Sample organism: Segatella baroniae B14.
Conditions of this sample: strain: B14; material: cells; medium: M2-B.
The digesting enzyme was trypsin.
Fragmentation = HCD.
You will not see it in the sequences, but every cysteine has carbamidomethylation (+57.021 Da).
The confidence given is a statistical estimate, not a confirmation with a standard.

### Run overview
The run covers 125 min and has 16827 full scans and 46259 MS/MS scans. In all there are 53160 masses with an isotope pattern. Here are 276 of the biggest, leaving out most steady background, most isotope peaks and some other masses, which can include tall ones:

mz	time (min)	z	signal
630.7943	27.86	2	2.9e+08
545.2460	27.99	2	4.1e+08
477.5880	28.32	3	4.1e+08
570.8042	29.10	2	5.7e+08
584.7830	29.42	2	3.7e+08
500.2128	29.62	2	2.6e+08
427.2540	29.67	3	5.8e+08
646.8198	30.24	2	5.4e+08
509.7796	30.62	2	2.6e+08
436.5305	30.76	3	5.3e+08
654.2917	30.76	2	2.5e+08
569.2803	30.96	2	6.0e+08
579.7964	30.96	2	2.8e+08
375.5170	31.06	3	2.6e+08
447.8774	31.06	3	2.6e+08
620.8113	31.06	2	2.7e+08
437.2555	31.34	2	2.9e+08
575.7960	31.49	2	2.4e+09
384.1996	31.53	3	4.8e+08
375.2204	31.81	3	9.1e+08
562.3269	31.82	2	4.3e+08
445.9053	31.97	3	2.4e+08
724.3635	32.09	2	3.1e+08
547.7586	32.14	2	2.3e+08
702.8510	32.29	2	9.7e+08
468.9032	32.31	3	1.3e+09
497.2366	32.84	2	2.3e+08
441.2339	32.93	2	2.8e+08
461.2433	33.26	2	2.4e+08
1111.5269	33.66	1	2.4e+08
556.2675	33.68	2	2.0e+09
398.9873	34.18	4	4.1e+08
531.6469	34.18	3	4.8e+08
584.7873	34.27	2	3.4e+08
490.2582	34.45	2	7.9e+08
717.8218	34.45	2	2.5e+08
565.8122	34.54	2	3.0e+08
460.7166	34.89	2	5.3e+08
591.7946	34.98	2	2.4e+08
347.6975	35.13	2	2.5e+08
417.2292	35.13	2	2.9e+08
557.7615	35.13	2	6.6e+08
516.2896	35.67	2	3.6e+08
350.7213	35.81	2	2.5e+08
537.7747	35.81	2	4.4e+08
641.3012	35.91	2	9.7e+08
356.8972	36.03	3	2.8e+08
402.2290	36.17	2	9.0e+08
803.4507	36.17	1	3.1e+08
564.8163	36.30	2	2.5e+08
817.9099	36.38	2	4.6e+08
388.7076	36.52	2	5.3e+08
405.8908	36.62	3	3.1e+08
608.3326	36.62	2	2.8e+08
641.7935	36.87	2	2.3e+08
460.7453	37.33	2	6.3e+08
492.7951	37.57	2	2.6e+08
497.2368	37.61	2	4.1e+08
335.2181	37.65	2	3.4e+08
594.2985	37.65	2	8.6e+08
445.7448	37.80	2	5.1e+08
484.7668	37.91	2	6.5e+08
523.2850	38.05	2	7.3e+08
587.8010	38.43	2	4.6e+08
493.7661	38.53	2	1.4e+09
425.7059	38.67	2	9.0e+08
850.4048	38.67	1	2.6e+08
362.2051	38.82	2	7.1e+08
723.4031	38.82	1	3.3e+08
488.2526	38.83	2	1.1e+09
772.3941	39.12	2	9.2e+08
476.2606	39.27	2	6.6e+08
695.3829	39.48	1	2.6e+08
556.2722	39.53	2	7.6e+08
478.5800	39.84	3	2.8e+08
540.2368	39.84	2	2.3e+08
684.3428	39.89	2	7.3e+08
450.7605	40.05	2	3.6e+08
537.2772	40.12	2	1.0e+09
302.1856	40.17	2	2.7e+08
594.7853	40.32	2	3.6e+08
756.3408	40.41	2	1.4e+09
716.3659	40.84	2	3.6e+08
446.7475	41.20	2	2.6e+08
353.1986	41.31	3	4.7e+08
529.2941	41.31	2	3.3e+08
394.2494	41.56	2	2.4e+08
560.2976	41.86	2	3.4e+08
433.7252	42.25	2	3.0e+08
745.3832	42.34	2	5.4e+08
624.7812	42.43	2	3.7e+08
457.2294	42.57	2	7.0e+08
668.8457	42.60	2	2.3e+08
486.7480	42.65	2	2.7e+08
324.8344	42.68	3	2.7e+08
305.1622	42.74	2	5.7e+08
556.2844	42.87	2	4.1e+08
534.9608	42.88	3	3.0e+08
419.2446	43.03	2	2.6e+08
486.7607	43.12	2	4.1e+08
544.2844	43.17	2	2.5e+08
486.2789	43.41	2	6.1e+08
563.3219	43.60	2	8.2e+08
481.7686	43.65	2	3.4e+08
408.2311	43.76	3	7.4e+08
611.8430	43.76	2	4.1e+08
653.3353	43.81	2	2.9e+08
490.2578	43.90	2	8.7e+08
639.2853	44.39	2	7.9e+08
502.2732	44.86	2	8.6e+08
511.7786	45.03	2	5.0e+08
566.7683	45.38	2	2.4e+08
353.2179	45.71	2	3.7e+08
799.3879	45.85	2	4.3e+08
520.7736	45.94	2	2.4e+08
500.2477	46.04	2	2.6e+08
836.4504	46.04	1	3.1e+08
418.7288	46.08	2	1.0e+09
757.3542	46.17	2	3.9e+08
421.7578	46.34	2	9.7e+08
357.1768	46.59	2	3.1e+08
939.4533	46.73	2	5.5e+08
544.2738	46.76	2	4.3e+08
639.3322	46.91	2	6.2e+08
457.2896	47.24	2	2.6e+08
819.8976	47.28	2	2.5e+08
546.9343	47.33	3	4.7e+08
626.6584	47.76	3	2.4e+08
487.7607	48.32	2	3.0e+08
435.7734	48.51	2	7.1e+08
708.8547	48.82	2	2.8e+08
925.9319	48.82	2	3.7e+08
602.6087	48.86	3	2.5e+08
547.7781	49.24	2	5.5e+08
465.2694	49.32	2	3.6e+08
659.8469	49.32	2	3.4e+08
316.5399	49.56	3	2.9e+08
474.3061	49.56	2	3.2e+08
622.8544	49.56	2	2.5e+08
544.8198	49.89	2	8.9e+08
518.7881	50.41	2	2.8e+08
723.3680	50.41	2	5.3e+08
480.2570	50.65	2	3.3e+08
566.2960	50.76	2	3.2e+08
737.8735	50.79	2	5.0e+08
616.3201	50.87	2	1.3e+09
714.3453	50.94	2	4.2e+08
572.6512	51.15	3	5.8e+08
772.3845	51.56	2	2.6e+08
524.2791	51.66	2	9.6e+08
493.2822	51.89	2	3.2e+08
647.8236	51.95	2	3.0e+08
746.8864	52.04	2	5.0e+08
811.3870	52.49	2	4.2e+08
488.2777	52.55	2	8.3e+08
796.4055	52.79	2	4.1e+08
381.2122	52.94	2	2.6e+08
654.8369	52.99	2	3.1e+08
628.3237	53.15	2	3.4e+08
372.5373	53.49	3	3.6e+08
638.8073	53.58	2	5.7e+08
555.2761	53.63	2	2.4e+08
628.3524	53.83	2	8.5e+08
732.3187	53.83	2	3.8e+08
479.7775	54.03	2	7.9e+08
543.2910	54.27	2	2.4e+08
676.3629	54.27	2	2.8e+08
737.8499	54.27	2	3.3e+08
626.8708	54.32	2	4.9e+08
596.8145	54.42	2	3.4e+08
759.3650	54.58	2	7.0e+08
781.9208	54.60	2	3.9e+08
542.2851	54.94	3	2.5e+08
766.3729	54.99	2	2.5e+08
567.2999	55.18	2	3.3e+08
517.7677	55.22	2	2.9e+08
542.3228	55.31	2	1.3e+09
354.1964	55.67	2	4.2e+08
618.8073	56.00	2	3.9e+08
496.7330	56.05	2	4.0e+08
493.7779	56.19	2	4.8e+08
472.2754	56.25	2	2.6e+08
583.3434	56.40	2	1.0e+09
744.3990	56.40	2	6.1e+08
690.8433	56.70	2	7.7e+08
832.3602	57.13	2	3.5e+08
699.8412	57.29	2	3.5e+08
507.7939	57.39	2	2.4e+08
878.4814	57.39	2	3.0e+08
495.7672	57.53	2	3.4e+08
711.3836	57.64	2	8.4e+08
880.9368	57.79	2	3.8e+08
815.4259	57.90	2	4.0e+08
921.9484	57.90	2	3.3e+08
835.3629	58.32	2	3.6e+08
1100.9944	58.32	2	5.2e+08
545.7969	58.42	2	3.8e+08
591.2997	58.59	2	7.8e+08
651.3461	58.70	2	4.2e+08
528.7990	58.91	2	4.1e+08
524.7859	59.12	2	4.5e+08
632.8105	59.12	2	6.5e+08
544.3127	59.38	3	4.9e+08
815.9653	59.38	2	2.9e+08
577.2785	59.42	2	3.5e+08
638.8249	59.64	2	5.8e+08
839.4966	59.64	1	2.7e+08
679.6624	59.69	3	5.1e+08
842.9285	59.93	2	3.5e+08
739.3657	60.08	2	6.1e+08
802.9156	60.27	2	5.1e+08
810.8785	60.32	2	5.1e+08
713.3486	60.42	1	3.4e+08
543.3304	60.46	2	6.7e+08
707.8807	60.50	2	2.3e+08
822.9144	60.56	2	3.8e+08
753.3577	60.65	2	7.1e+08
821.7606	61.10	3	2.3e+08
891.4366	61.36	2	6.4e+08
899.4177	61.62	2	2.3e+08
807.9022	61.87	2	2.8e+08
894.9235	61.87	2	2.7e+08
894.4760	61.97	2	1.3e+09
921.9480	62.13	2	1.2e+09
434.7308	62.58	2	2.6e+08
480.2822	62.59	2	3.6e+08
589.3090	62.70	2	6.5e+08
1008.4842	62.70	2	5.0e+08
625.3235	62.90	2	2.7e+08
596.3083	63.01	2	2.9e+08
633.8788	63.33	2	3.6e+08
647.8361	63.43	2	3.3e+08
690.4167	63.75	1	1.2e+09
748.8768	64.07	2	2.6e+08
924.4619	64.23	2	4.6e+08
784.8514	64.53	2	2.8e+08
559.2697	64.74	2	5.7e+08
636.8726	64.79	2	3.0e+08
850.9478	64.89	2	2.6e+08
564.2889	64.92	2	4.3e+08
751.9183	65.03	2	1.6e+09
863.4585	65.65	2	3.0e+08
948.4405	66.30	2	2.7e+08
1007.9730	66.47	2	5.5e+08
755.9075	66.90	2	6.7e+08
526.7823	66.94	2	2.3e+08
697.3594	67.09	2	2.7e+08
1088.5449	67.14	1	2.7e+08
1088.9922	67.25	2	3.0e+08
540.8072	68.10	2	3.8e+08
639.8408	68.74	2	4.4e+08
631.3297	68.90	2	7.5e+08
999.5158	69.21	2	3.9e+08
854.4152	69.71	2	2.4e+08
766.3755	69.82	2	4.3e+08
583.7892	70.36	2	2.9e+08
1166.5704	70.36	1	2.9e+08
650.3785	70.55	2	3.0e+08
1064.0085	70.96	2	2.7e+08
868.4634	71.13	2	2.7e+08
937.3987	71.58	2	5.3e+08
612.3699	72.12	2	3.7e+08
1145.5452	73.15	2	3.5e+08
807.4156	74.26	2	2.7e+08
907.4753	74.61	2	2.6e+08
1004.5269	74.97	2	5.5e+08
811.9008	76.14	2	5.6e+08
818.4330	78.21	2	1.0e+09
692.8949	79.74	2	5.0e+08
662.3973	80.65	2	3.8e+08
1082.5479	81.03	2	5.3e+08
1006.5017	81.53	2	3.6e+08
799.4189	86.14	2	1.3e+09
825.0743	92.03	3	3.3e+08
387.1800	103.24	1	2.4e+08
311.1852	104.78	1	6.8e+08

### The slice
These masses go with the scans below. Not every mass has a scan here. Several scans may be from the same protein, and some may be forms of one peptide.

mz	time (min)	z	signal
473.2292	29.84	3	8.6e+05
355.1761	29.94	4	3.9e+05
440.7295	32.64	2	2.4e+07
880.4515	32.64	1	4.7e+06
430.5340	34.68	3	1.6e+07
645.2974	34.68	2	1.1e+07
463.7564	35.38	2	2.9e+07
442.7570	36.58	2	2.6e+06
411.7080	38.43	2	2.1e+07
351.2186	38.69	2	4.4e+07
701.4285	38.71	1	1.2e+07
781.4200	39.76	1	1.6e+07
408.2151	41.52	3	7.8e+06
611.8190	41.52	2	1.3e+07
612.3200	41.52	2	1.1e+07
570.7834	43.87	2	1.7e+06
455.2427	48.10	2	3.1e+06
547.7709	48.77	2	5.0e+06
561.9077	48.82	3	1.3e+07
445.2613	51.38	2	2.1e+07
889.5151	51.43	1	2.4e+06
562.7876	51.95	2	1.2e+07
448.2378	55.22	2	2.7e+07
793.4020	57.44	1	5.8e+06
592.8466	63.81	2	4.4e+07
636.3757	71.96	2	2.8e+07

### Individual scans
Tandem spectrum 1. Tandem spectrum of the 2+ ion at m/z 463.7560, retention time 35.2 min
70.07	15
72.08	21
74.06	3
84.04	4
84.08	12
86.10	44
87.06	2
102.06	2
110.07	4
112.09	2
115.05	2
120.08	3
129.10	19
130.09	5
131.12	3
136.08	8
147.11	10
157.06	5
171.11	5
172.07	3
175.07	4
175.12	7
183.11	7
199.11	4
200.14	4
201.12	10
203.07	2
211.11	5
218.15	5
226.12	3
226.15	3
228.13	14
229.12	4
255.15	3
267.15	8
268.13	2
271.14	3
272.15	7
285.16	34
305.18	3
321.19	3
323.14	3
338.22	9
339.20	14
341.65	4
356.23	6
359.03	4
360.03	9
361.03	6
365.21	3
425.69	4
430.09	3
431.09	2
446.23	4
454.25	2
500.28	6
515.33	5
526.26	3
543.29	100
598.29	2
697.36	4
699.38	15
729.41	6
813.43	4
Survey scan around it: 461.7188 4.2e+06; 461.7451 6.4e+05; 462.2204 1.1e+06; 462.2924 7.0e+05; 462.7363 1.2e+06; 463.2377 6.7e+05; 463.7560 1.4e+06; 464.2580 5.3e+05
Sequences that fit:
  LNGVPSSPR: 0.99
Protein: Large ribosomal subunit protein uL22 (rplV, D8E056, Segatella baroniae)
Interpreted peaks: 70.07 = Imm-P, 72.08 = Imm-V, 86.10 = Imm-L/I, 87.06 = Imm-N, 112.09 = Imm-R-NH3, 157.06 = int. SS-H2O, 172.07 = int. NG, 175.07 = int. SS, 175.12 = y1, 200.14 = a2, 211.11 = b2-NH3, 228.13 = b2, 255.15 = y2-NH3, 267.15 = b3-H2O, 268.13 = b3-NH3, 271.14 = int. NGV, 272.15 = y5++, 285.16 = b3, 446.23 = y4, 526.26 = y5-NH3, 543.29 = y5, 699.38 = y7, 813.43 = y8

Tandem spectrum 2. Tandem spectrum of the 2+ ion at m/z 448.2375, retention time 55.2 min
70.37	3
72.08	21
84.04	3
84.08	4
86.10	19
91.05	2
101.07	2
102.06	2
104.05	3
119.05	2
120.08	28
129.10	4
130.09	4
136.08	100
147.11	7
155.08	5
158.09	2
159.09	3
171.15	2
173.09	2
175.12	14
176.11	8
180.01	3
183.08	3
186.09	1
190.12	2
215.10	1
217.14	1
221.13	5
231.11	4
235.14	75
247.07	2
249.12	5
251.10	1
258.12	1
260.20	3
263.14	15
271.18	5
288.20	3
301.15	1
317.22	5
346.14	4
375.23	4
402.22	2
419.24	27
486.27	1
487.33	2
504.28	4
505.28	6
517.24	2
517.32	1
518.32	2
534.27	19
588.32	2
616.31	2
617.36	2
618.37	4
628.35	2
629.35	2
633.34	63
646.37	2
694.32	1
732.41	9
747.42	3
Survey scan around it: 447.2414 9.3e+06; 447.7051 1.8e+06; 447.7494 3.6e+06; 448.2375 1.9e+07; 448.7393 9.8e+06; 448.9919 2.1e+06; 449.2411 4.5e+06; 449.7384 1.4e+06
Sequences that fit:
  YVVDMIR: 0.99
Protein: Large ribosomal subunit protein uL22 (rplV, D8E056, Segatella baroniae)
Interpreted peaks: 72.08 = Imm-V, 86.10 = Imm-L/I, 104.05 = Imm-M, 136.08 = Imm-Y, 158.09 = y1-NH3, 175.12 = y1, 215.10 = int. VD, 235.14 = a2, 247.07 = int. DM, 263.14 = b2, 271.18 = y2-NH3, 288.20 = y2, 346.14 = int. VDM, 402.22 = y3-NH3, 419.24 = y3, 517.24 = y4-NH3, 534.27 = y4, 616.31 = y5-NH3, 633.34 = y5, 732.41 = y6

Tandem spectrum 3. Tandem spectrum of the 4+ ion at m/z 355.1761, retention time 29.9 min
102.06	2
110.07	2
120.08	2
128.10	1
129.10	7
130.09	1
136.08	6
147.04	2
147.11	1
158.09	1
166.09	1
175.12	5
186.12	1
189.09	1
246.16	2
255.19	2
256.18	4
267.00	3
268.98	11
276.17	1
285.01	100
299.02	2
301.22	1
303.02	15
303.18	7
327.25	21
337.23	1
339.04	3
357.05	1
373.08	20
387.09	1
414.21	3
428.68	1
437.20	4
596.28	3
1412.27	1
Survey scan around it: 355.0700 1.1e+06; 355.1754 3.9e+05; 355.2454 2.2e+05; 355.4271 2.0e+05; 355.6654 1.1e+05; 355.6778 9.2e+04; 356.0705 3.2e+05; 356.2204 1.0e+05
Sequences that fit:
  KDNTHYNIEGAR: 0.90
Protein: Transcriptional regulator, GntR family (PBR_1298, D8DTP7, Segatella baroniae)
Interpreted peaks: 102.06 = Imm-E, 110.07 = Imm-H, 136.08 = Imm-Y, 158.09 = y1-NH3, 175.12 = y1, 246.16 = y2, 303.18 = y3, 414.21 = y4-H2O, 428.68 = b7-NH3++, 437.20 = b7++, 596.28 = b5

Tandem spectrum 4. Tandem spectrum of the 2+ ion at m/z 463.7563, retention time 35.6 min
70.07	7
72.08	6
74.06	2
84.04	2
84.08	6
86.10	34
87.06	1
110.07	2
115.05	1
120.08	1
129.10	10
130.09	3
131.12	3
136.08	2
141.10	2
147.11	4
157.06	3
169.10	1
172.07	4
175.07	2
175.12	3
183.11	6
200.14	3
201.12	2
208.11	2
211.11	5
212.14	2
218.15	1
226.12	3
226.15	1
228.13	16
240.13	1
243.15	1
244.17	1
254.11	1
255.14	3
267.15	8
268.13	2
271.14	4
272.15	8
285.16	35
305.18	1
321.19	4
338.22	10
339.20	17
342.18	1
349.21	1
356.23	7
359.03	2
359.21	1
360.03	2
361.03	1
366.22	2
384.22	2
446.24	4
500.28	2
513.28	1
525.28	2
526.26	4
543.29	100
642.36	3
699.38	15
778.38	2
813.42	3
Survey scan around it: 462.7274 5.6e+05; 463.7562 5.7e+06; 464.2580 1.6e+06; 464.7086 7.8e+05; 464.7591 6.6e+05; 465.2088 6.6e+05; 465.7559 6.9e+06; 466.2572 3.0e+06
Same precursor as scan 1 and at about the same time. The peaks in common include that scan's b2, b3, y1, y4, y5, y5++, y7 and y8.
Sequences that fit:
  LNGVPSSPR: 0.99
Protein: Large ribosomal subunit protein uL22 (rplV, D8E056, Segatella baroniae)
Interpreted peaks: 70.07 = Imm-P, 72.08 = Imm-V, 86.10 = Imm-L/I, 87.06 = Imm-N, 157.06 = int. SS-H2O, 172.07 = int. NG, 175.07 = int. SS, 175.12 = y1, 200.14 = a2, 211.11 = b2-NH3, 228.13 = b2, 255.14 = y2-NH3, 267.15 = b3-H2O, 271.14 = int. NGV, 272.15 = y5++, 285.16 = b3, 342.18 = y3-NH3, 356.23 = a4, 359.21 = y3, 366.22 = b4-H2O, 384.22 = b4, 446.24 = y4, 525.28 = y5-H2O, 526.26 = y5-NH3, 543.29 = y5, 642.36 = y6, 699.38 = y7, 813.42 = y8

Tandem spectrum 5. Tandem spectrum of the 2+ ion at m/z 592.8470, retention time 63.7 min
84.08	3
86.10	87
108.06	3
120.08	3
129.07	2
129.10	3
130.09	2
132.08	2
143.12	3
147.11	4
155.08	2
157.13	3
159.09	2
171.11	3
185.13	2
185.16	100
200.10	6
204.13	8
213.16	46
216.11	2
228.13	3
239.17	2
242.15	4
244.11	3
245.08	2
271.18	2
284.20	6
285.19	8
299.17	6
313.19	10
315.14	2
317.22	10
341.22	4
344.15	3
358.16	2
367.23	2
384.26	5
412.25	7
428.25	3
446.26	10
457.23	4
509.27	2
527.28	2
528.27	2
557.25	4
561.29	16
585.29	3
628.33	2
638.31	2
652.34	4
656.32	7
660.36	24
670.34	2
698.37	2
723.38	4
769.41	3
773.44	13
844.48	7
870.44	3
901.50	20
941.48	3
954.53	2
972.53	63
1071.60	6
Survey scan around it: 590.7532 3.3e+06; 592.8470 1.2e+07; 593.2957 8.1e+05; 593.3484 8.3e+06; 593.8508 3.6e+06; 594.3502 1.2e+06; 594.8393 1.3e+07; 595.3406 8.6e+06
Sequences that fit:
  IVAGAIVDELGK: 0.99
Protein: Transcriptional regulator, GntR family (PBR_1298, D8DTP7, Segatella baroniae)
Interpreted peaks: 84.08 = Imm-K-NH3, 86.10 = Imm-L/I, 129.07 = int. AG, 129.10 = y1-H2O, 130.09 = y1-NH3, 143.12 = int. VA-CO, 147.11 = y1, 157.13 = int. AI-CO, 171.11 = int. VA, 185.13 = int. AI, 185.16 = a2, 200.10 = int. AGA, 204.13 = y2, 213.16 = b2, 228.13 = int. VAG, 242.15 = int. GAI, 245.08 = int. DE, 284.20 = b3, 299.17 = int. VAGA, 313.19 = int. AGAI, 317.22 = y3, 341.22 = b4, 344.15 = int. VDE, 358.16 = int. DEL, 384.26 = a5, 412.25 = b5, 428.25 = y4-H2O, 446.26 = y4, 457.23 = int. IVDE, 561.29 = y5, 660.36 = y6, 773.44 = y7, 844.48 = y8, 901.50 = y9, 954.53 = y10-H2O, 972.53 = y10, 1071.60 = y11
Likely co-fragmented peptide: GWAFAGGVTYR, 2+, precursor 592.80. Ions: 244.11 = b2, 315.14 = b3, 652.34 = y6, 723.38 = y7, 870.44 = y8, 941.48 = y9

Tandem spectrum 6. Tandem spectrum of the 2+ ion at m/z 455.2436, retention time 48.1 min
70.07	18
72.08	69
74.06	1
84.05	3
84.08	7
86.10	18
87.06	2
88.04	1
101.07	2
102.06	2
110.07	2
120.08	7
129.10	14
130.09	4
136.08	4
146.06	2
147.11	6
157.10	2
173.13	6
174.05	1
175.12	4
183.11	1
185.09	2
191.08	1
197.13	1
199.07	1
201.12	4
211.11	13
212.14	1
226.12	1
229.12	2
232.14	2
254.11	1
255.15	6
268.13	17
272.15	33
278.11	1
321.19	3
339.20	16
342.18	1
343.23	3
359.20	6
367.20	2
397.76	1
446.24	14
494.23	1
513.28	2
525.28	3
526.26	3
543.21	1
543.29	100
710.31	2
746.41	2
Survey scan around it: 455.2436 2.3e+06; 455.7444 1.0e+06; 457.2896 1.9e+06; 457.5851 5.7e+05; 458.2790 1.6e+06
Relative to scan 1, the neutral mass is about 17.02 Da lighter. Recurring here: that scan's y1, y4, y5 and y5++. Moved by the same mass: that scan's b2 to 211.11, b3 to 268.13.
Sequences that fit:
  LN(-17.03)GVPSSPR: 0.75
Protein: Large ribosomal subunit protein uL22 (rplV, D8E056, Segatella baroniae), if the peptide is right
Interpreted peaks: 70.07 = Imm-P, 72.08 = Imm-V, 86.10 = Imm-L/I, 129.10 = int. GV-CO, 157.10 = int. GV, 175.12 = y1, 183.11 = a2, 185.09 = int. PS, 197.13 = int. VP, 211.11 = b2, 254.11 = int. N(-17.03)GV, 255.15 = y2-NH3, 268.13 = b3, 272.15 = y5++, 339.20 = a4, 342.18 = y3-NH3, 359.20 = y3, 367.20 = b4, 446.24 = y4, 525.28 = y5-H2O, 526.26 = y5-NH3, 543.29 = y5

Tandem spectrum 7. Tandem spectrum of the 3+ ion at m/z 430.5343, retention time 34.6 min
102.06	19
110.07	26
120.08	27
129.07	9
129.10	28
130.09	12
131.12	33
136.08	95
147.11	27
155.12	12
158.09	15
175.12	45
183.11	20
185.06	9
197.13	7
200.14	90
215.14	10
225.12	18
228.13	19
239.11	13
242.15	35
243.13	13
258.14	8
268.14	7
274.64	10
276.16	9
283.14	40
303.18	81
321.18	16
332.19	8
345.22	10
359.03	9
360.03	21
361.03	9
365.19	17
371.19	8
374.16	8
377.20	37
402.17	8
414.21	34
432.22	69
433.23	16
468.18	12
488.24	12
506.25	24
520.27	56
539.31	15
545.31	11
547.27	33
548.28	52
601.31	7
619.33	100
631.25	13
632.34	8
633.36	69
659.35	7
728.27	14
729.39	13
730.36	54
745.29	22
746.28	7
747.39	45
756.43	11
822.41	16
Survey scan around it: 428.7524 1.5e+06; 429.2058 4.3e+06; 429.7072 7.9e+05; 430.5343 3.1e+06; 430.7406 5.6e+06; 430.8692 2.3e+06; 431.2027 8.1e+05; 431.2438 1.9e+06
Relative to scan 3, this peptide measures about 128.09 Da lighter. Shared peaks include that scan's y1 and y3. Moved by the same mass: that scan's b5 to 468.18 (b4 here).
Sequences that fit:
  DNTHYNIEGAR: 0.99
Protein: Transcriptional regulator, GntR family (PBR_1298, D8DTP7, Segatella baroniae)
Interpreted peaks: 102.06 = Imm-E, 110.07 = Imm-H, 136.08 = Imm-Y, 158.09 = y1-NH3, 175.12 = y1, 303.18 = y3, 371.19 = int. IEGA, 402.17 = int. THY, 414.21 = y4-H2O, 432.22 = y4, 468.18 = b4, 545.31 = y5, 631.25 = b5, 659.35 = y6, 728.27 = b6-NH3, 745.29 = b6, 822.41 = y7

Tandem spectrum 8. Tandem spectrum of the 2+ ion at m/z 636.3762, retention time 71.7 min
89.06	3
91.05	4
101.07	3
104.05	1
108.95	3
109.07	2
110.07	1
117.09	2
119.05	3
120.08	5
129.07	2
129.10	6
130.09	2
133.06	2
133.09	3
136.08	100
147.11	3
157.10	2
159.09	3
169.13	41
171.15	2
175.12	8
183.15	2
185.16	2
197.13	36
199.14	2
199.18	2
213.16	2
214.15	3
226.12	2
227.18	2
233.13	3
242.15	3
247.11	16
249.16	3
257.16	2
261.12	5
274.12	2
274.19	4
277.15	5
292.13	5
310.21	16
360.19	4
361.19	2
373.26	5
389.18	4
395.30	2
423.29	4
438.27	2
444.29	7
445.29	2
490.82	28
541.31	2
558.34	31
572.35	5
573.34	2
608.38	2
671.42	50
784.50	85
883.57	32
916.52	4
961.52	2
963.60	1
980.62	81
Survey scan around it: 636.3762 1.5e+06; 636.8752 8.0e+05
Sequences that fit:
  GAYPVLLNAVVR: 0.99
Protein: Transcriptional regulator, GntR family (PBR_1298, D8DTP7, Segatella baroniae)
Interpreted peaks: 101.07 = a2, 129.07 = b2, 136.08 = Imm-Y, 169.13 = int. PV-CO, 171.15 = int. VV-CO, 175.12 = y1, 185.16 = int. VL-CO, 197.13 = int. PV, 199.14 = int. VV, 199.18 = int. LL-CO, 213.16 = int. VL, 227.18 = int. LL, 233.13 = int. YP-CO, 257.16 = y2-NH3, 261.12 = int. YP, 274.12 = b3-H2O, 274.19 = y2, 292.13 = b3, 310.21 = int. PVL, 360.19 = int. YPV, 361.19 = a4, 373.26 = y3, 389.18 = b4, 423.29 = int. PVLL, 444.29 = y4, 490.82 = y9++, 541.31 = y5-NH3, 558.34 = y5, 572.35 = y10++, 608.38 = int. PVLLNA, 671.42 = y6, 784.50 = y7, 883.57 = y8, 963.60 = y9-NH3, 980.62 = y9

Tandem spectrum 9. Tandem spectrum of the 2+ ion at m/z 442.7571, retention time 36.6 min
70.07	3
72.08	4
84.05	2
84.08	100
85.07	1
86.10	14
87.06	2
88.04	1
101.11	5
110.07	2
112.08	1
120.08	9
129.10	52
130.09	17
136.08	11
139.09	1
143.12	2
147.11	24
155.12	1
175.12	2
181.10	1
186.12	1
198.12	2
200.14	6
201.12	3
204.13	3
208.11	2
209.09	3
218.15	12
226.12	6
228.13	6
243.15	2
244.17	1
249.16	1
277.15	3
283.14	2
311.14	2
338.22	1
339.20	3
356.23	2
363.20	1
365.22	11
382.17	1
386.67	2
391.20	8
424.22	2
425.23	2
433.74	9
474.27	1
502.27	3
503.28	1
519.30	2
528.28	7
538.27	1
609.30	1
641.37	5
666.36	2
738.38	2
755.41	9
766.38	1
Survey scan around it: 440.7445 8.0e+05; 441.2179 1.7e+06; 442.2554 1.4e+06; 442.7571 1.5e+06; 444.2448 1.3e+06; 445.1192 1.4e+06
Sequences that fit:
  KNLYFAK picked at isotope +1: 0.99
Protein: Large ribosomal subunit protein uL22 (rplV, D8E056, Segatella baroniae)
Interpreted peaks: 84.08 = Imm-K-NH3, 86.10 = Imm-L/I, 87.06 = Imm-N, 101.11 = a1, 120.08 = Imm-F, 129.10 = y1-H2O, 130.09 = y1-NH3, 136.08 = Imm-Y, 147.11 = y1, 200.14 = y2-H2O, 201.12 = y2-NH3, 218.15 = y2, 226.12 = b2-NH3, 228.13 = int. NL, 243.15 = b2, 249.16 = int. LY-CO, 277.15 = int. LY, 283.14 = int. YF-CO, 311.14 = int. YF, 338.22 = b3-H2O, 339.20 = b3-NH3, 356.23 = b3, 365.22 = y3, 382.17 = int. YFA, 391.20 = int. NLY, 424.22 = int. LYF, 433.74 = precursor-NH3++, 502.27 = b4-NH3, 519.30 = b4, 528.28 = y4, 538.27 = int. NLYF, 641.37 = y5, 666.36 = b5, 738.38 = y6-NH3, 755.41 = y6

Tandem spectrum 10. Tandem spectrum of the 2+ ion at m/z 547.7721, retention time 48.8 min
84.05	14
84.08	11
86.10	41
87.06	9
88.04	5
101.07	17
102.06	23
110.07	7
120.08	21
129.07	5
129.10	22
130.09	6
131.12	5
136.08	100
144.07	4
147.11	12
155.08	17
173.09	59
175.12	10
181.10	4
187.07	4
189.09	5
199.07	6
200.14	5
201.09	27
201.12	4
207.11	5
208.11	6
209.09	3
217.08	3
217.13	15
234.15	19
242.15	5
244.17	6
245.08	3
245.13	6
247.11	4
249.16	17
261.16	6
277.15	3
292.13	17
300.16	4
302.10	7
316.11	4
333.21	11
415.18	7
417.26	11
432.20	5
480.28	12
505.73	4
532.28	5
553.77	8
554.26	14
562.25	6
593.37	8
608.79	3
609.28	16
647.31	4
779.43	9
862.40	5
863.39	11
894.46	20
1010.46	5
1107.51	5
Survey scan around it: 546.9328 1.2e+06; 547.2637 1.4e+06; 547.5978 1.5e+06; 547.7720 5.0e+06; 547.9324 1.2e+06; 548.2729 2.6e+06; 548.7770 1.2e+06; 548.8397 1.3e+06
Sequences that fit:
  AEDGELFVSK: 0.99
Protein: Large ribosomal subunit protein uL22 (rplV, D8E056, Segatella baroniae)
Interpreted peaks: 84.05 = Imm-E-H2O, 84.08 = Imm-K-NH3, 86.10 = Imm-L/I, 88.04 = Imm-D, 102.06 = Imm-E, 120.08 = Imm-F, 129.10 = y1-H2O, 130.09 = y1-NH3, 147.11 = y1, 173.09 = a2, 201.09 = b2, 234.15 = y2, 300.16 = int. GEL, 302.10 = int. EDG, 316.11 = b3, 333.21 = y3, 415.18 = int. DGEL, 480.28 = y4, 593.37 = y5, 779.43 = y7, 894.46 = y8
Likely co-fragmented peptide: GAYIQPFSENDKNR, 3+, precursor 546.93. Ions: 129.07 = b2, 175.12 = y1, 292.13 = b3, 417.26 = y3, 532.28 = y4, 862.40 = y7, 1107.51 = b10

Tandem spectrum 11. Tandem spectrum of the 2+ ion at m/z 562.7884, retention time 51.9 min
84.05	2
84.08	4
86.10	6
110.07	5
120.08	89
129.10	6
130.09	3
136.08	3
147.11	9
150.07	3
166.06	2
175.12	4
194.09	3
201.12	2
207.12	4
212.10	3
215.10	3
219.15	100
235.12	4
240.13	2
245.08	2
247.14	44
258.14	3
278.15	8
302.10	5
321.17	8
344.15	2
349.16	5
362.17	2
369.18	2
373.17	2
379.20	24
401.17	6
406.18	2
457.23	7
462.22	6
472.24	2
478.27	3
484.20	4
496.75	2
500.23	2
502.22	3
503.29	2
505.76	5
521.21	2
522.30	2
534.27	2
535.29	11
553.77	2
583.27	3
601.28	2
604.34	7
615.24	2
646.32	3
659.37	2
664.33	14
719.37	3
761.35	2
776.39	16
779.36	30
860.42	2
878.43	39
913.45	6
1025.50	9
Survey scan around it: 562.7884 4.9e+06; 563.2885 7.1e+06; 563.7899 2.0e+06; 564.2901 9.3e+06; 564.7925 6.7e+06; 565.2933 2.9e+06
Sequences that fit:
  VFVDEGVTMK: 0.99
Protein: Large ribosomal subunit protein uL22 (rplV, D8E056, Segatella baroniae)
Interpreted peaks: 84.05 = Imm-E-H2O, 84.08 = Imm-K-NH3, 120.08 = Imm-F, 129.10 = y1-H2O, 130.09 = y1-NH3, 147.11 = y1, 201.12 = int. VT, 215.10 = int. VD, 219.15 = a2, 240.13 = int. GVT-H2O, 245.08 = int. DE, 247.14 = b2, 258.14 = int. GVT, 278.15 = y2, 302.10 = int. DEG, 344.15 = int. VDE, 362.17 = y3-NH3, 379.20 = y3, 401.17 = int. VDEG, 478.27 = y4, 535.29 = y5, 646.32 = y6-H2O, 664.33 = y6, 761.35 = y7-H2O, 779.36 = y7, 860.42 = y8-H2O, 878.43 = y8, 1025.50 = y9

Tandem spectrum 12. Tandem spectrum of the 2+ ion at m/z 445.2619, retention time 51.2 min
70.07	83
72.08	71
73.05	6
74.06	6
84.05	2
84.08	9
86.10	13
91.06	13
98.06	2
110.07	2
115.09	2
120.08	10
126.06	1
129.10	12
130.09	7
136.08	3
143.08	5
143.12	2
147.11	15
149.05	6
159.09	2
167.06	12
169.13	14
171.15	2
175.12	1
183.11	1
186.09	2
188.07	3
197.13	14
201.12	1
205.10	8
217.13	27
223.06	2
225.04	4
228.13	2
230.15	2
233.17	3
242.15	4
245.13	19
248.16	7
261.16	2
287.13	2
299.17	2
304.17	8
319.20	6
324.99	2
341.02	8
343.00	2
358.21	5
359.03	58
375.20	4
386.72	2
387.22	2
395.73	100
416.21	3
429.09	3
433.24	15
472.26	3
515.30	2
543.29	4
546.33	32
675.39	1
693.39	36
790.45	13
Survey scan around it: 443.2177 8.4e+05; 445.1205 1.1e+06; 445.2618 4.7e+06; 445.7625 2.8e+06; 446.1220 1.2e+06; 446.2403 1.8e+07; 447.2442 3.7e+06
Sequences that fit:
  VPFINATK: 0.99
Protein: Transcriptional regulator, GntR family (PBR_1298, D8DTP7, Segatella baroniae)
Interpreted peaks: 70.07 = Imm-P, 72.08 = Imm-V, 74.06 = Imm-T, 84.08 = Imm-K-NH3, 86.10 = Imm-L/I, 120.08 = Imm-F, 129.10 = y1-H2O, 130.09 = y1-NH3, 147.11 = y1, 169.13 = a2, 186.09 = int. NA, 197.13 = b2, 217.13 = int. PF-CO, 228.13 = int. IN, 230.15 = y2-H2O, 233.17 = int. FI-CO, 245.13 = int. PF, 248.16 = y2, 261.16 = int. FI, 287.13 = int. NAT, 299.17 = int. INA, 319.20 = y3, 358.21 = int. PFI, 375.20 = int. FIN, 386.72 = y7-H2O++, 387.22 = y7-NH3++, 395.73 = y7++, 416.21 = y4-NH3, 433.24 = y4, 472.26 = int. PFIN, 543.29 = int. PFINA, 546.33 = y5, 675.39 = y6-H2O, 693.39 = y6, 790.45 = y7

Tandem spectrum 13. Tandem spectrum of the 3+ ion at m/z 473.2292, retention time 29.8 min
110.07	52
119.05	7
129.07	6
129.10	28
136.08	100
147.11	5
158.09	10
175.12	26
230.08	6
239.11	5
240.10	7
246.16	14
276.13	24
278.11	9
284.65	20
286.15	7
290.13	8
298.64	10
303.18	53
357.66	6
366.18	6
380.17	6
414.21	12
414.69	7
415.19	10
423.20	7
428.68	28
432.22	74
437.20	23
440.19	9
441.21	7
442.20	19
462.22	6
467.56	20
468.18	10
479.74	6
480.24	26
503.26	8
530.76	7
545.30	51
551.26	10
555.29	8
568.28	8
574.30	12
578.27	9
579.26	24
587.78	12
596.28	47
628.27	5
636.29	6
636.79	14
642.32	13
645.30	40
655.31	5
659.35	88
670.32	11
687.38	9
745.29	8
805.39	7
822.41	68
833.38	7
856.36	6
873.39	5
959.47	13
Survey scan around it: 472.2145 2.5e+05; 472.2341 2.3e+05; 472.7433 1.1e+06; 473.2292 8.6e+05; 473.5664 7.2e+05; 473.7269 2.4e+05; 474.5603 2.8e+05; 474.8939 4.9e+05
Same neutral mass as scan 3, in a different charge state and at about the same time. The peaks in common include that scan's b5, b7++, y1, y2 and y3.
Sequences that fit:
  KDNTHYNIEGAR: 0.90
Protein: Transcriptional regulator, GntR family (PBR_1298, D8DTP7, Segatella baroniae)
Interpreted peaks: 110.07 = Imm-H, 129.07 = int. GA, 136.08 = Imm-Y, 158.09 = y1-NH3, 175.12 = y1, 230.08 = int. DN, 239.11 = int. TH, 246.16 = y2, 278.11 = int. YN, 286.15 = y3-NH3, 290.13 = b5-NH3++, 298.64 = b5++, 303.18 = y3, 380.17 = b6++, 414.21 = y4-H2O, 415.19 = y4-NH3, 428.68 = b7-NH3++, 432.22 = y4, 437.20 = b7++, 441.21 = b4-H2O, 467.56 = precursor-NH3+++, 480.24 = y8++, 530.76 = y9++, 545.30 = y5, 568.28 = a5, 578.27 = b5-H2O, 579.26 = b5-NH3, 587.78 = y10++, 596.28 = b5, 636.29 = y11-H2O++, 636.79 = y11-NH3++, 642.32 = y6-NH3, 645.30 = y11++, 659.35 = y6, 805.39 = y7-NH3, 822.41 = y7, 856.36 = b7-NH3, 873.39 = b7, 959.47 = y8

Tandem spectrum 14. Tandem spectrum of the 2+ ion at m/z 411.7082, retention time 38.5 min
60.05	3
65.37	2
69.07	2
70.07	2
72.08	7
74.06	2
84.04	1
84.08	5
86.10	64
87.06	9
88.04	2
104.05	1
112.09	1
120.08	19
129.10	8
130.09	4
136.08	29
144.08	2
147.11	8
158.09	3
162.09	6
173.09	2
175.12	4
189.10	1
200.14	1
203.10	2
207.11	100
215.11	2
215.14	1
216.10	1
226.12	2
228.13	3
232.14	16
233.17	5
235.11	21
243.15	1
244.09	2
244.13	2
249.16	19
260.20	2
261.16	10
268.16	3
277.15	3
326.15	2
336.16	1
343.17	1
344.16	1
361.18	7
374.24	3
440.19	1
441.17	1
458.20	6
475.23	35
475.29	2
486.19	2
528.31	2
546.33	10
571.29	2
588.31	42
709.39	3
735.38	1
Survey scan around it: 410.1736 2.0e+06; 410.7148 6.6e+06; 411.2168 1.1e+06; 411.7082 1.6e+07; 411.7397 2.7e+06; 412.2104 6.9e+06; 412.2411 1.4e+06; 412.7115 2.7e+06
Sequences that fit:
  SFINEGR: 0.99
Protein: Transcriptional regulator, GntR family (PBR_1298, D8DTP7, Segatella baroniae)
Interpreted peaks: 60.05 = a1, 84.04 = Imm-E-H2O, 86.10 = Imm-L/I, 87.06 = Imm-N, 112.09 = Imm-R-NH3, 120.08 = Imm-F, 158.09 = y1-NH3, 175.12 = y1, 200.14 = int. IN-CO, 207.11 = a2, 215.11 = y2-NH3, 216.10 = int. NE-CO, 228.13 = int. IN, 232.14 = y2, 235.11 = b2, 244.09 = int. NE, 343.17 = y3-H2O, 344.16 = y3-NH3, 361.18 = y3, 458.20 = y4-NH3, 475.23 = y4, 571.29 = y5-NH3, 588.31 = y5, 735.38 = y6

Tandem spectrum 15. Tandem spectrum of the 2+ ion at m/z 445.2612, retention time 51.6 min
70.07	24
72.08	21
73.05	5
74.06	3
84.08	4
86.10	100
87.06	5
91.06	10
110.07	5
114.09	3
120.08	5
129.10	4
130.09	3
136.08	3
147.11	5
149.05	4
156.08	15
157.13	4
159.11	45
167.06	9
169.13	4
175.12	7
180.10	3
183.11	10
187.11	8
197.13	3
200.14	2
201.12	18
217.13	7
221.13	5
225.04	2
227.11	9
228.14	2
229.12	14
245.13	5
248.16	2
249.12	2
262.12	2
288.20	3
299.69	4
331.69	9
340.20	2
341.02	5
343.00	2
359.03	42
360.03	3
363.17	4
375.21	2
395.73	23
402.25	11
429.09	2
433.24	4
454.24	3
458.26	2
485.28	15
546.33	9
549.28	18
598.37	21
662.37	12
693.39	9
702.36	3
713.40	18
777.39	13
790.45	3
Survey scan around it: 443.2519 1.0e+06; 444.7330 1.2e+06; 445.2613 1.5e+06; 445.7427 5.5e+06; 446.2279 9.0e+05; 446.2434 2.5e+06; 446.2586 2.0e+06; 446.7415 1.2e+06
Same precursor as scan 12 and at about the same time. Shared peaks include scan 12's b2, y1, y2, y4, y5, y6, y7 and y7++.
Sequences that fit:
  VPFINATK: 0.99
Protein: Transcriptional regulator, GntR family (PBR_1298, D8DTP7, Segatella baroniae)
Interpreted peaks: 70.07 = Imm-P, 72.08 = Imm-V, 74.06 = Imm-T, 84.08 = Imm-K-NH3, 86.10 = Imm-L/I, 87.06 = Imm-N, 120.08 = Imm-F, 129.10 = y1-H2O, 130.09 = y1-NH3, 147.11 = y1, 169.13 = a2, 197.13 = b2, 248.16 = y2, 395.73 = y7++, 433.24 = y4, 546.33 = y5, 693.39 = y6, 790.45 = y7
Likely co-fragmented peptide: LDIM(+15.99)NLR, 2+, precursor 445.74. Ions: 175.12 = y1, 229.12 = b2, 288.20 = y2, 402.25 = y3, 549.28 = y4, 662.37 = y5, 777.39 = y6

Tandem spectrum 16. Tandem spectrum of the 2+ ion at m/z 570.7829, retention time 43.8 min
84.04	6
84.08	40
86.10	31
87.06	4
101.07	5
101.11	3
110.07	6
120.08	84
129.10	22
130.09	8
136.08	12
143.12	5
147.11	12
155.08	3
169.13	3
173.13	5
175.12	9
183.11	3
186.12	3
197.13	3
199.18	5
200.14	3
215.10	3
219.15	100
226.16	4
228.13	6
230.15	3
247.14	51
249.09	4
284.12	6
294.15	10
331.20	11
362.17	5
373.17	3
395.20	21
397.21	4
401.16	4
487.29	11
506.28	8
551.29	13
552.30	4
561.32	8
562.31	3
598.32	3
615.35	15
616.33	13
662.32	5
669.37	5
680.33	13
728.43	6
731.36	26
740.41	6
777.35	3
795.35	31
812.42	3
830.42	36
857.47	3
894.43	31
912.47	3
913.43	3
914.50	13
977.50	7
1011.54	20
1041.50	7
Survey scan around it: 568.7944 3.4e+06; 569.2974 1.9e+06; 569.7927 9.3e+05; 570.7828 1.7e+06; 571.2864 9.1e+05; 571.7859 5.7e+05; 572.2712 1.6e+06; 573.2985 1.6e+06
Relative to scan 11, this peptide measures about 15.99 Da heavier. The peaks in common include that scan's b2 and y1. Shifted by that mass: scan 11's y2 to 294.15, y3 to 395.20, y5 to 551.29, y6 to 680.33, y7 to 795.35.
Sequences that fit:
  VFVDEGVTM(+15.99)K: 0.99
Protein: Large ribosomal subunit protein uL22 (rplV, D8E056, Segatella baroniae)
Interpreted peaks: 84.04 = Imm-E-H2O, 84.08 = Imm-K-NH3, 101.11 = Imm-K, 120.08 = Imm-F, 129.10 = y1-H2O, 130.09 = y1-NH3, 147.11 = y1, 215.10 = int. VD, 219.15 = a2, 230.15 = y2-CH4SO, 247.14 = b2, 249.09 = int. TM(+15.99), 294.15 = y2, 331.20 = y3-CH4SO, 362.17 = int. FVD, 395.20 = y3, 401.16 = int. VDEG, 487.29 = y5-CH4SO, 551.29 = y5, 616.33 = y6-CH4SO, 662.32 = y6-H2O, 680.33 = y6, 731.36 = y7-CH4SO, 777.35 = y7-H2O, 795.35 = y7, 830.42 = y8-CH4SO, 894.43 = y8, 977.50 = y9-CH4SO, 1041.50 = y9

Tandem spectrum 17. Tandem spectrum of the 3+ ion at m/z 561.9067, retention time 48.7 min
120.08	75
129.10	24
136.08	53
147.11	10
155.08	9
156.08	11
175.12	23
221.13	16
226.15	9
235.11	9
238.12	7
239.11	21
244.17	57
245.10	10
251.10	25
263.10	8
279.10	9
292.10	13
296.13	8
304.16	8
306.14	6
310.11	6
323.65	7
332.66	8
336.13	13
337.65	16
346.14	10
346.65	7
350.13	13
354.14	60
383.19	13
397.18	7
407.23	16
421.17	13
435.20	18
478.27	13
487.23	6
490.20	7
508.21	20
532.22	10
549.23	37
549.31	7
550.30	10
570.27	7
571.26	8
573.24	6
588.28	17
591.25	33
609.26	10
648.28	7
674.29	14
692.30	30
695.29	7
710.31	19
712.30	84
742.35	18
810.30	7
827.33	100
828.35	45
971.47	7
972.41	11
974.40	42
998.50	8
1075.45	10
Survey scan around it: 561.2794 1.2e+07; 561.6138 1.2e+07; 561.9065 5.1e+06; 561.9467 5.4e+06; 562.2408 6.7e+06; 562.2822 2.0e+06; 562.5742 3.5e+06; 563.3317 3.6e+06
Sequences that fit:
  HTDPGTTFDYNMER: 0.99
Protein: Transcriptional regulator, GntR family (PBR_1298, D8DTP7, Segatella baroniae)
Interpreted peaks: 120.08 = Imm-F, 136.08 = Imm-Y, 155.08 = int. PG, 175.12 = y1, 235.11 = int. FD-CO, 239.11 = b2, 251.10 = int. DY-CO, 263.10 = int. FD, 279.10 = int. DY, 296.13 = b6-H2O++, 304.16 = y2, 336.13 = b3-H2O, 346.65 = b7-H2O++, 354.14 = b3, 435.20 = y3, 490.20 = b5-H2O, 508.21 = b5, 532.22 = y4-NH3, 591.25 = b6-H2O, 609.26 = b6, 692.30 = b7-H2O, 695.29 = y5-NH3, 710.31 = b7, 712.30 = y5, 810.30 = y6-NH3, 827.33 = y6, 972.41 = b9, 974.40 = y7, 1075.45 = y8
Likely co-fragmented peptide: KNPM(+15.99)TPGIDYAAYPK, 3+, precursor 561.28. Ions: 147.11 = y1, 244.17 = y2, 407.23 = y3, 478.27 = y4, 487.23 = b4, 588.28 = b5, 742.35 = b7

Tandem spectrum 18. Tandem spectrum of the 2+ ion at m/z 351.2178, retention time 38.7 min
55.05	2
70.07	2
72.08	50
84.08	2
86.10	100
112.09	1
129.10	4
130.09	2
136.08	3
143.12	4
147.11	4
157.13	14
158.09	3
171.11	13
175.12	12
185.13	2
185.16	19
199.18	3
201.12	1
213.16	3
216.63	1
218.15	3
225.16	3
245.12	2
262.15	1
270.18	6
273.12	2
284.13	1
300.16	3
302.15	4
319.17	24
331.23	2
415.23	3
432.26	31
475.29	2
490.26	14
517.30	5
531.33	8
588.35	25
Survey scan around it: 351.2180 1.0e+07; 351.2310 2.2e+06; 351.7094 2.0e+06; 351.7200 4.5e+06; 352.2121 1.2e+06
Sequences that fit:
  LGVIGSR: 0.99
Protein: Transcriptional regulator, GntR family (PBR_1298, D8DTP7, Segatella baroniae)
Interpreted peaks: 72.08 = Imm-V, 86.10 = Imm-L/I, 112.09 = Imm-R-NH3, 143.12 = a2, 158.09 = y1-NH3, 171.11 = b2, 175.12 = y1, 185.16 = int. VI-CO, 213.16 = int. VI, 216.63 = y4++, 245.12 = y2-NH3, 262.15 = y2, 270.18 = b3, 302.15 = y3-NH3, 319.17 = y3, 415.23 = y4-NH3, 432.26 = y4, 531.33 = y5, 588.35 = y6

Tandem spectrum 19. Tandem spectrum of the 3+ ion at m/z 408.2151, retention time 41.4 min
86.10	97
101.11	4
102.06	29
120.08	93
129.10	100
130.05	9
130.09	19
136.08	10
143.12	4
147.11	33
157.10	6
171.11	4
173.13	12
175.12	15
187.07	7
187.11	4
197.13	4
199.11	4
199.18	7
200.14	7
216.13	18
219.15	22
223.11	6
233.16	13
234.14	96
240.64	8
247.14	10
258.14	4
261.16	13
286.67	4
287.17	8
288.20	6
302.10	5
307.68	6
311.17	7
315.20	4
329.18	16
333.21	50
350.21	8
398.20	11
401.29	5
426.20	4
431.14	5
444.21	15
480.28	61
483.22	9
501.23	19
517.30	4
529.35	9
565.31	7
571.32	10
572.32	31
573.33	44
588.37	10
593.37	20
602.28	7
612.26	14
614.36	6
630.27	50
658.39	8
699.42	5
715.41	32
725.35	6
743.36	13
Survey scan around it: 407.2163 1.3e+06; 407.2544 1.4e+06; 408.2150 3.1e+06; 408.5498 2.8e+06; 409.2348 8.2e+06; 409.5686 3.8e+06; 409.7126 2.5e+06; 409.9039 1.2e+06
Relative to scan 10, the neutral mass is about 128.09 Da heavier. Shared peaks include that scan's y1, y2, y3, y4 and y5. Moved by the same mass: scan 10's b2 to 329.18 (b3 here), b3 to 444.21 (b4 here).
Sequences that fit:
  KAEDGELFVSK: 0.99
Protein: Large ribosomal subunit protein uL22 (rplV, D8E056, Segatella baroniae)
Interpreted peaks: 86.10 = Imm-L/I, 101.11 = a1, 102.06 = Imm-E, 120.08 = Imm-F, 129.10 = y1-H2O, 130.09 = y1-NH3, 147.11 = y1, 187.07 = int. GE, 187.11 = int. VS, 200.14 = b2, 216.13 = y2-H2O, 219.15 = int. FV-CO, 233.16 = int. LF-CO, 234.14 = y2, 240.64 = y4++, 247.14 = int. FV, 261.16 = int. LF, 302.10 = int. EDG, 311.17 = b3-H2O, 315.20 = y3-H2O, 329.18 = b3, 333.21 = y3, 426.20 = b4-H2O, 431.14 = int. EDGE, 444.21 = b4, 480.28 = y4, 483.22 = b5-H2O, 501.23 = b5, 593.37 = y5, 602.28 = a6, 612.26 = b6-H2O, 630.27 = b6, 725.35 = b7-H2O, 743.36 = b7

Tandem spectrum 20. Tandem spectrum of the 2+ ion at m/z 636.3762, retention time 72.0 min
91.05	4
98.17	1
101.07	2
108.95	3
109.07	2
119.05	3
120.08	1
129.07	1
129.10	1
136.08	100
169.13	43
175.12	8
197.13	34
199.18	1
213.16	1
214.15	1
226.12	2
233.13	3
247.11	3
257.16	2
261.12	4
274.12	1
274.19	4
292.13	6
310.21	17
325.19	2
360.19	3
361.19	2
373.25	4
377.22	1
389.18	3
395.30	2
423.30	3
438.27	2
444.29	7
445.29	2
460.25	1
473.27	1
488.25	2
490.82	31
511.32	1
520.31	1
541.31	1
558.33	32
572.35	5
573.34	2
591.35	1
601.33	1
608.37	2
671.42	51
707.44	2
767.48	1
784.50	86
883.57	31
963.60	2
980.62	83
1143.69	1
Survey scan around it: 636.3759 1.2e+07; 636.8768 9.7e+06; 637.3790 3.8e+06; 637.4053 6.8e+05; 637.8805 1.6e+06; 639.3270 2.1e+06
The same precursor as scan 8 and at about the same time. The peaks in common include scan 8's y4, y5, y6, y7, y8, y9, y9++ and y10++.
Sequences that fit:
  GAYPVLLNAVVR: 0.99
Protein: Transcriptional regulator, GntR family (PBR_1298, D8DTP7, Segatella baroniae)
Interpreted peaks: 101.07 = a2, 129.07 = b2, 136.08 = Imm-Y, 169.13 = int. PV-CO, 175.12 = y1, 197.13 = int. PV, 213.16 = int. VL, 233.13 = int. YP-CO, 257.16 = y2-NH3, 261.12 = int. YP, 274.12 = b3-H2O, 274.19 = y2, 292.13 = b3, 310.21 = int. PVL, 360.19 = int. YPV, 361.19 = a4, 373.25 = y3, 389.18 = b4, 423.30 = int. PVLL, 444.29 = y4, 460.25 = a5, 473.27 = int. YPVL, 488.25 = b5, 490.82 = y9++, 541.31 = y5-NH3, 558.33 = y5, 572.35 = y10++, 573.34 = a6, 601.33 = b6, 608.37 = int. PVLLNA, 671.42 = y6, 767.48 = y7-NH3, 784.50 = y7, 883.57 = y8, 963.60 = y9-NH3, 980.62 = y9, 1143.69 = y10

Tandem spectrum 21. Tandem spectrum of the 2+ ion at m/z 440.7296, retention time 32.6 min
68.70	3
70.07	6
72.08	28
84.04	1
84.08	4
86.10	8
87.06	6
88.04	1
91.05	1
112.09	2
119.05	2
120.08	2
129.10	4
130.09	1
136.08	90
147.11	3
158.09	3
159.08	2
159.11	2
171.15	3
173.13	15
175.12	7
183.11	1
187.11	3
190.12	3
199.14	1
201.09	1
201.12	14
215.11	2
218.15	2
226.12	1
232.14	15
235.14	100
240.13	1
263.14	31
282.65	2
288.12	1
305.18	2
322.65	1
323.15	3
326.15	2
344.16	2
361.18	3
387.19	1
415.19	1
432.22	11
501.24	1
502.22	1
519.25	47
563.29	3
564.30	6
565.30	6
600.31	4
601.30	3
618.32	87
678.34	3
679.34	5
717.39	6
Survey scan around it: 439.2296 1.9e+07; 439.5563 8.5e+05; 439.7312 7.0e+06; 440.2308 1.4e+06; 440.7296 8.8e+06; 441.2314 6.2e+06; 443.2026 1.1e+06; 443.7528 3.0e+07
Sequences that fit:
  YVVSAEGR: 0.99
Protein: Transcriptional regulator, GntR family (PBR_1298, D8DTP7, Segatella baroniae)
Interpreted peaks: 72.08 = Imm-V, 84.04 = Imm-E-H2O, 112.09 = Imm-R-NH3, 136.08 = Imm-Y, 158.09 = y1-NH3, 159.08 = int. SA, 159.11 = int. VS-CO, 171.15 = int. VV-CO, 175.12 = y1, 187.11 = int. VS, 199.14 = int. VV, 201.09 = int. AE, 215.11 = y2-NH3, 232.14 = y2, 235.14 = a2, 263.14 = b2, 288.12 = int. SAE, 344.16 = y3-NH3, 361.18 = y3, 387.19 = int. VSAE, 415.19 = y4-NH3, 432.22 = y4, 501.24 = y5-H2O, 502.22 = y5-NH3, 519.25 = y5, 600.31 = y6-H2O, 601.30 = y6-NH3, 618.32 = y6, 717.39 = y7

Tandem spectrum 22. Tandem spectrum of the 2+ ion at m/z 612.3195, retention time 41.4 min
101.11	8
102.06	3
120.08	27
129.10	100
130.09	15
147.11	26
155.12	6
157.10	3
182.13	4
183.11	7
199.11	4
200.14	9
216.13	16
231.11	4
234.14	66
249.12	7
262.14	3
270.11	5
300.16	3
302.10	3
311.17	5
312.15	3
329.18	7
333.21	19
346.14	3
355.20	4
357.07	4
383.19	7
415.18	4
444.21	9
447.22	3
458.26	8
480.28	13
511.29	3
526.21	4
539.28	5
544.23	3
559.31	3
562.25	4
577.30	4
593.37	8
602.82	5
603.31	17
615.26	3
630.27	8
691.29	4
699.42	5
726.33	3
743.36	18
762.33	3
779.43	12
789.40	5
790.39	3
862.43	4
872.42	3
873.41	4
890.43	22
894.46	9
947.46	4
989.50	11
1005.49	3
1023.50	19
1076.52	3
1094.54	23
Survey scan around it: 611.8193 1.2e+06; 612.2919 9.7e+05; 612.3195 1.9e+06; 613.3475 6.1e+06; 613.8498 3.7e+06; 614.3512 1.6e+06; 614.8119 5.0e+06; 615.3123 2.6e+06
Sequences that fit:
  KAEDGELFVSK picked at isotope +1: 0.99
Protein: Large ribosomal subunit protein uL22 (rplV, D8E056, Segatella baroniae)
Interpreted peaks: 101.11 = a1, 102.06 = Imm-E, 120.08 = Imm-F, 129.10 = y1-H2O, 130.09 = y1-NH3, 147.11 = y1, 182.13 = b2-H2O, 183.11 = b2-NH3, 200.14 = b2, 216.13 = y2-H2O, 234.14 = y2, 300.16 = int. GEL, 302.10 = int. EDG, 311.17 = b3-H2O, 312.15 = b3-NH3, 329.18 = b3, 333.21 = y3, 415.18 = int. DGEL, 444.21 = b4, 480.28 = y4, 593.37 = y5, 602.82 = precursor-H2O++, 603.31 = precursor-NH3++, 630.27 = b6, 726.33 = b7-NH3, 743.36 = b7, 779.43 = y7, 862.43 = a8, 872.42 = b8-H2O, 873.41 = b8-NH3, 890.43 = b8, 894.46 = y8, 989.50 = b9, 1005.49 = y9-H2O, 1023.50 = y9, 1076.52 = b10, 1094.54 = y10

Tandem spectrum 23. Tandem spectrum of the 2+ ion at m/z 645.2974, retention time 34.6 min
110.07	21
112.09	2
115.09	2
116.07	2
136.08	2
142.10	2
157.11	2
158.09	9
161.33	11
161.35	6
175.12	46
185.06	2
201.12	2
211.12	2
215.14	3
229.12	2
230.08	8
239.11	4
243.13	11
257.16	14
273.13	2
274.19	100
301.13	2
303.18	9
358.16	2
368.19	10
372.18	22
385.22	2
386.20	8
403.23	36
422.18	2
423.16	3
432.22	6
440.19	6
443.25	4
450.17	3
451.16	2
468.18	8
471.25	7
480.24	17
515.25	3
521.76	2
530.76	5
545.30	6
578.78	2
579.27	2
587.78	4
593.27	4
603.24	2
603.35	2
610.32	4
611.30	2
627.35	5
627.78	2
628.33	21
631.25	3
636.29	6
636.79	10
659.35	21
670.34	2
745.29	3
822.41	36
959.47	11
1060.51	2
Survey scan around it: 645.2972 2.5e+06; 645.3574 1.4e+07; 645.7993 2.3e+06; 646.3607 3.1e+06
The same neutral mass as scan 7, in a different charge state and at about the same time. Shared peaks include scan 7's b5, b6, y1, y3, y4, y5, y6 and y7.
Sequences that fit:
  DNTHYNIEGAR: 0.99
Protein: Transcriptional regulator, GntR family (PBR_1298, D8DTP7, Segatella baroniae)
Interpreted peaks: 110.07 = Imm-H, 112.09 = Imm-R-NH3, 136.08 = Imm-Y, 157.11 = y1-H2O, 158.09 = y1-NH3, 175.12 = y1, 215.14 = int. IE-CO, 230.08 = b2, 239.11 = int. TH, 243.13 = int. IE, 273.13 = int. HY-CO, 301.13 = int. HY, 303.18 = y3, 432.22 = y4, 440.19 = a4, 450.17 = b4-H2O, 451.16 = b4-NH3, 468.18 = b4, 480.24 = y8++, 521.76 = y9-H2O++, 530.76 = y9++, 545.30 = y5, 578.78 = y10-H2O++, 579.27 = y10-NH3++, 587.78 = y10++, 631.25 = b5, 636.29 = precursor-H2O++, 636.79 = precursor-NH3++, 659.35 = y6, 745.29 = b6, 822.41 = y7, 959.47 = y8, 1060.51 = y9

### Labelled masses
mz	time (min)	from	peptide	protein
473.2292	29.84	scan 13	KDNTHYNIEGAR	Transcriptional regulator, GntR family (D8DTP7)
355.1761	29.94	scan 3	KDNTHYNIEGAR	Transcriptional regulator, GntR family (D8DTP7)
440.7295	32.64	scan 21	YVVSAEGR	Transcriptional regulator, GntR family (D8DTP7)
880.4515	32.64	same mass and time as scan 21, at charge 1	YVVSAEGR	Transcriptional regulator, GntR family (D8DTP7)
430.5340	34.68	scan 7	DNTHYNIEGAR	Transcriptional regulator, GntR family (D8DTP7)
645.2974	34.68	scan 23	DNTHYNIEGAR	Transcriptional regulator, GntR family (D8DTP7)
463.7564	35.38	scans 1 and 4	LNGVPSSPR	rplV
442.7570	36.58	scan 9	KNLYFAK picked at isotope +1	rplV
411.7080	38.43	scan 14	SFINEGR	Transcriptional regulator, GntR family (D8DTP7)
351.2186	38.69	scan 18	LGVIGSR	Transcriptional regulator, GntR family (D8DTP7)
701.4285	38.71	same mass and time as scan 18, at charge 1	LGVIGSR	Transcriptional regulator, GntR family (D8DTP7)
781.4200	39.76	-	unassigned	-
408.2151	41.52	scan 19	KAEDGELFVSK	rplV
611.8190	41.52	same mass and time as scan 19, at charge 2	KAEDGELFVSK	rplV
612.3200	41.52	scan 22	KAEDGELFVSK picked at isotope +1	rplV
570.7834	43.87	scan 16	VFVDEGVTM(+15.99)K	rplV
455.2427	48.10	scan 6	LN(-17.03)GVPSSPR (uncertain)	rplV, if the peptide is right
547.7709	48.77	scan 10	AEDGELFVSK	rplV
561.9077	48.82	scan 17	HTDPGTTFDYNMER	Transcriptional regulator, GntR family (D8DTP7)
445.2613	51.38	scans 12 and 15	VPFINATK	Transcriptional regulator, GntR family (D8DTP7)
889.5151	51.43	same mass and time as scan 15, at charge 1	VPFINATK	Transcriptional regulator, GntR family (D8DTP7)
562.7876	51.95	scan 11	VFVDEGVTMK	rplV
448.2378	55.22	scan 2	YVVDMIR	rplV
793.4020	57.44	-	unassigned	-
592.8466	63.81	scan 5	IVAGAIVDELGK	Transcriptional regulator, GntR family (D8DTP7)
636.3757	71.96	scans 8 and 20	GAYPVLLNAVVR	Transcriptional regulator, GntR family (D8DTP7)

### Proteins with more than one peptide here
- Scans 1, 2, 4, 9, 10, 11, 16, 19 and 22: 6 peptides of Large ribosomal subunit protein uL22 (rplV, D8E056, Segatella baroniae). These scans cover residues 17-32, 36-42 and 82-102 of its 134 residues. Scan 6 may belong here too.
- Scans 3, 5, 7, 8, 12, 13, 14, 15, 17, 18, 20, 21 and 23: 9 peptides of Transcriptional regulator, GntR family (PBR_1298, D8DTP7, Segatella baroniae). These scans cover residues 74-80, 110-123, 132-143, 195-202, 211-217, 236-259 and 273-280 of its 333 residues.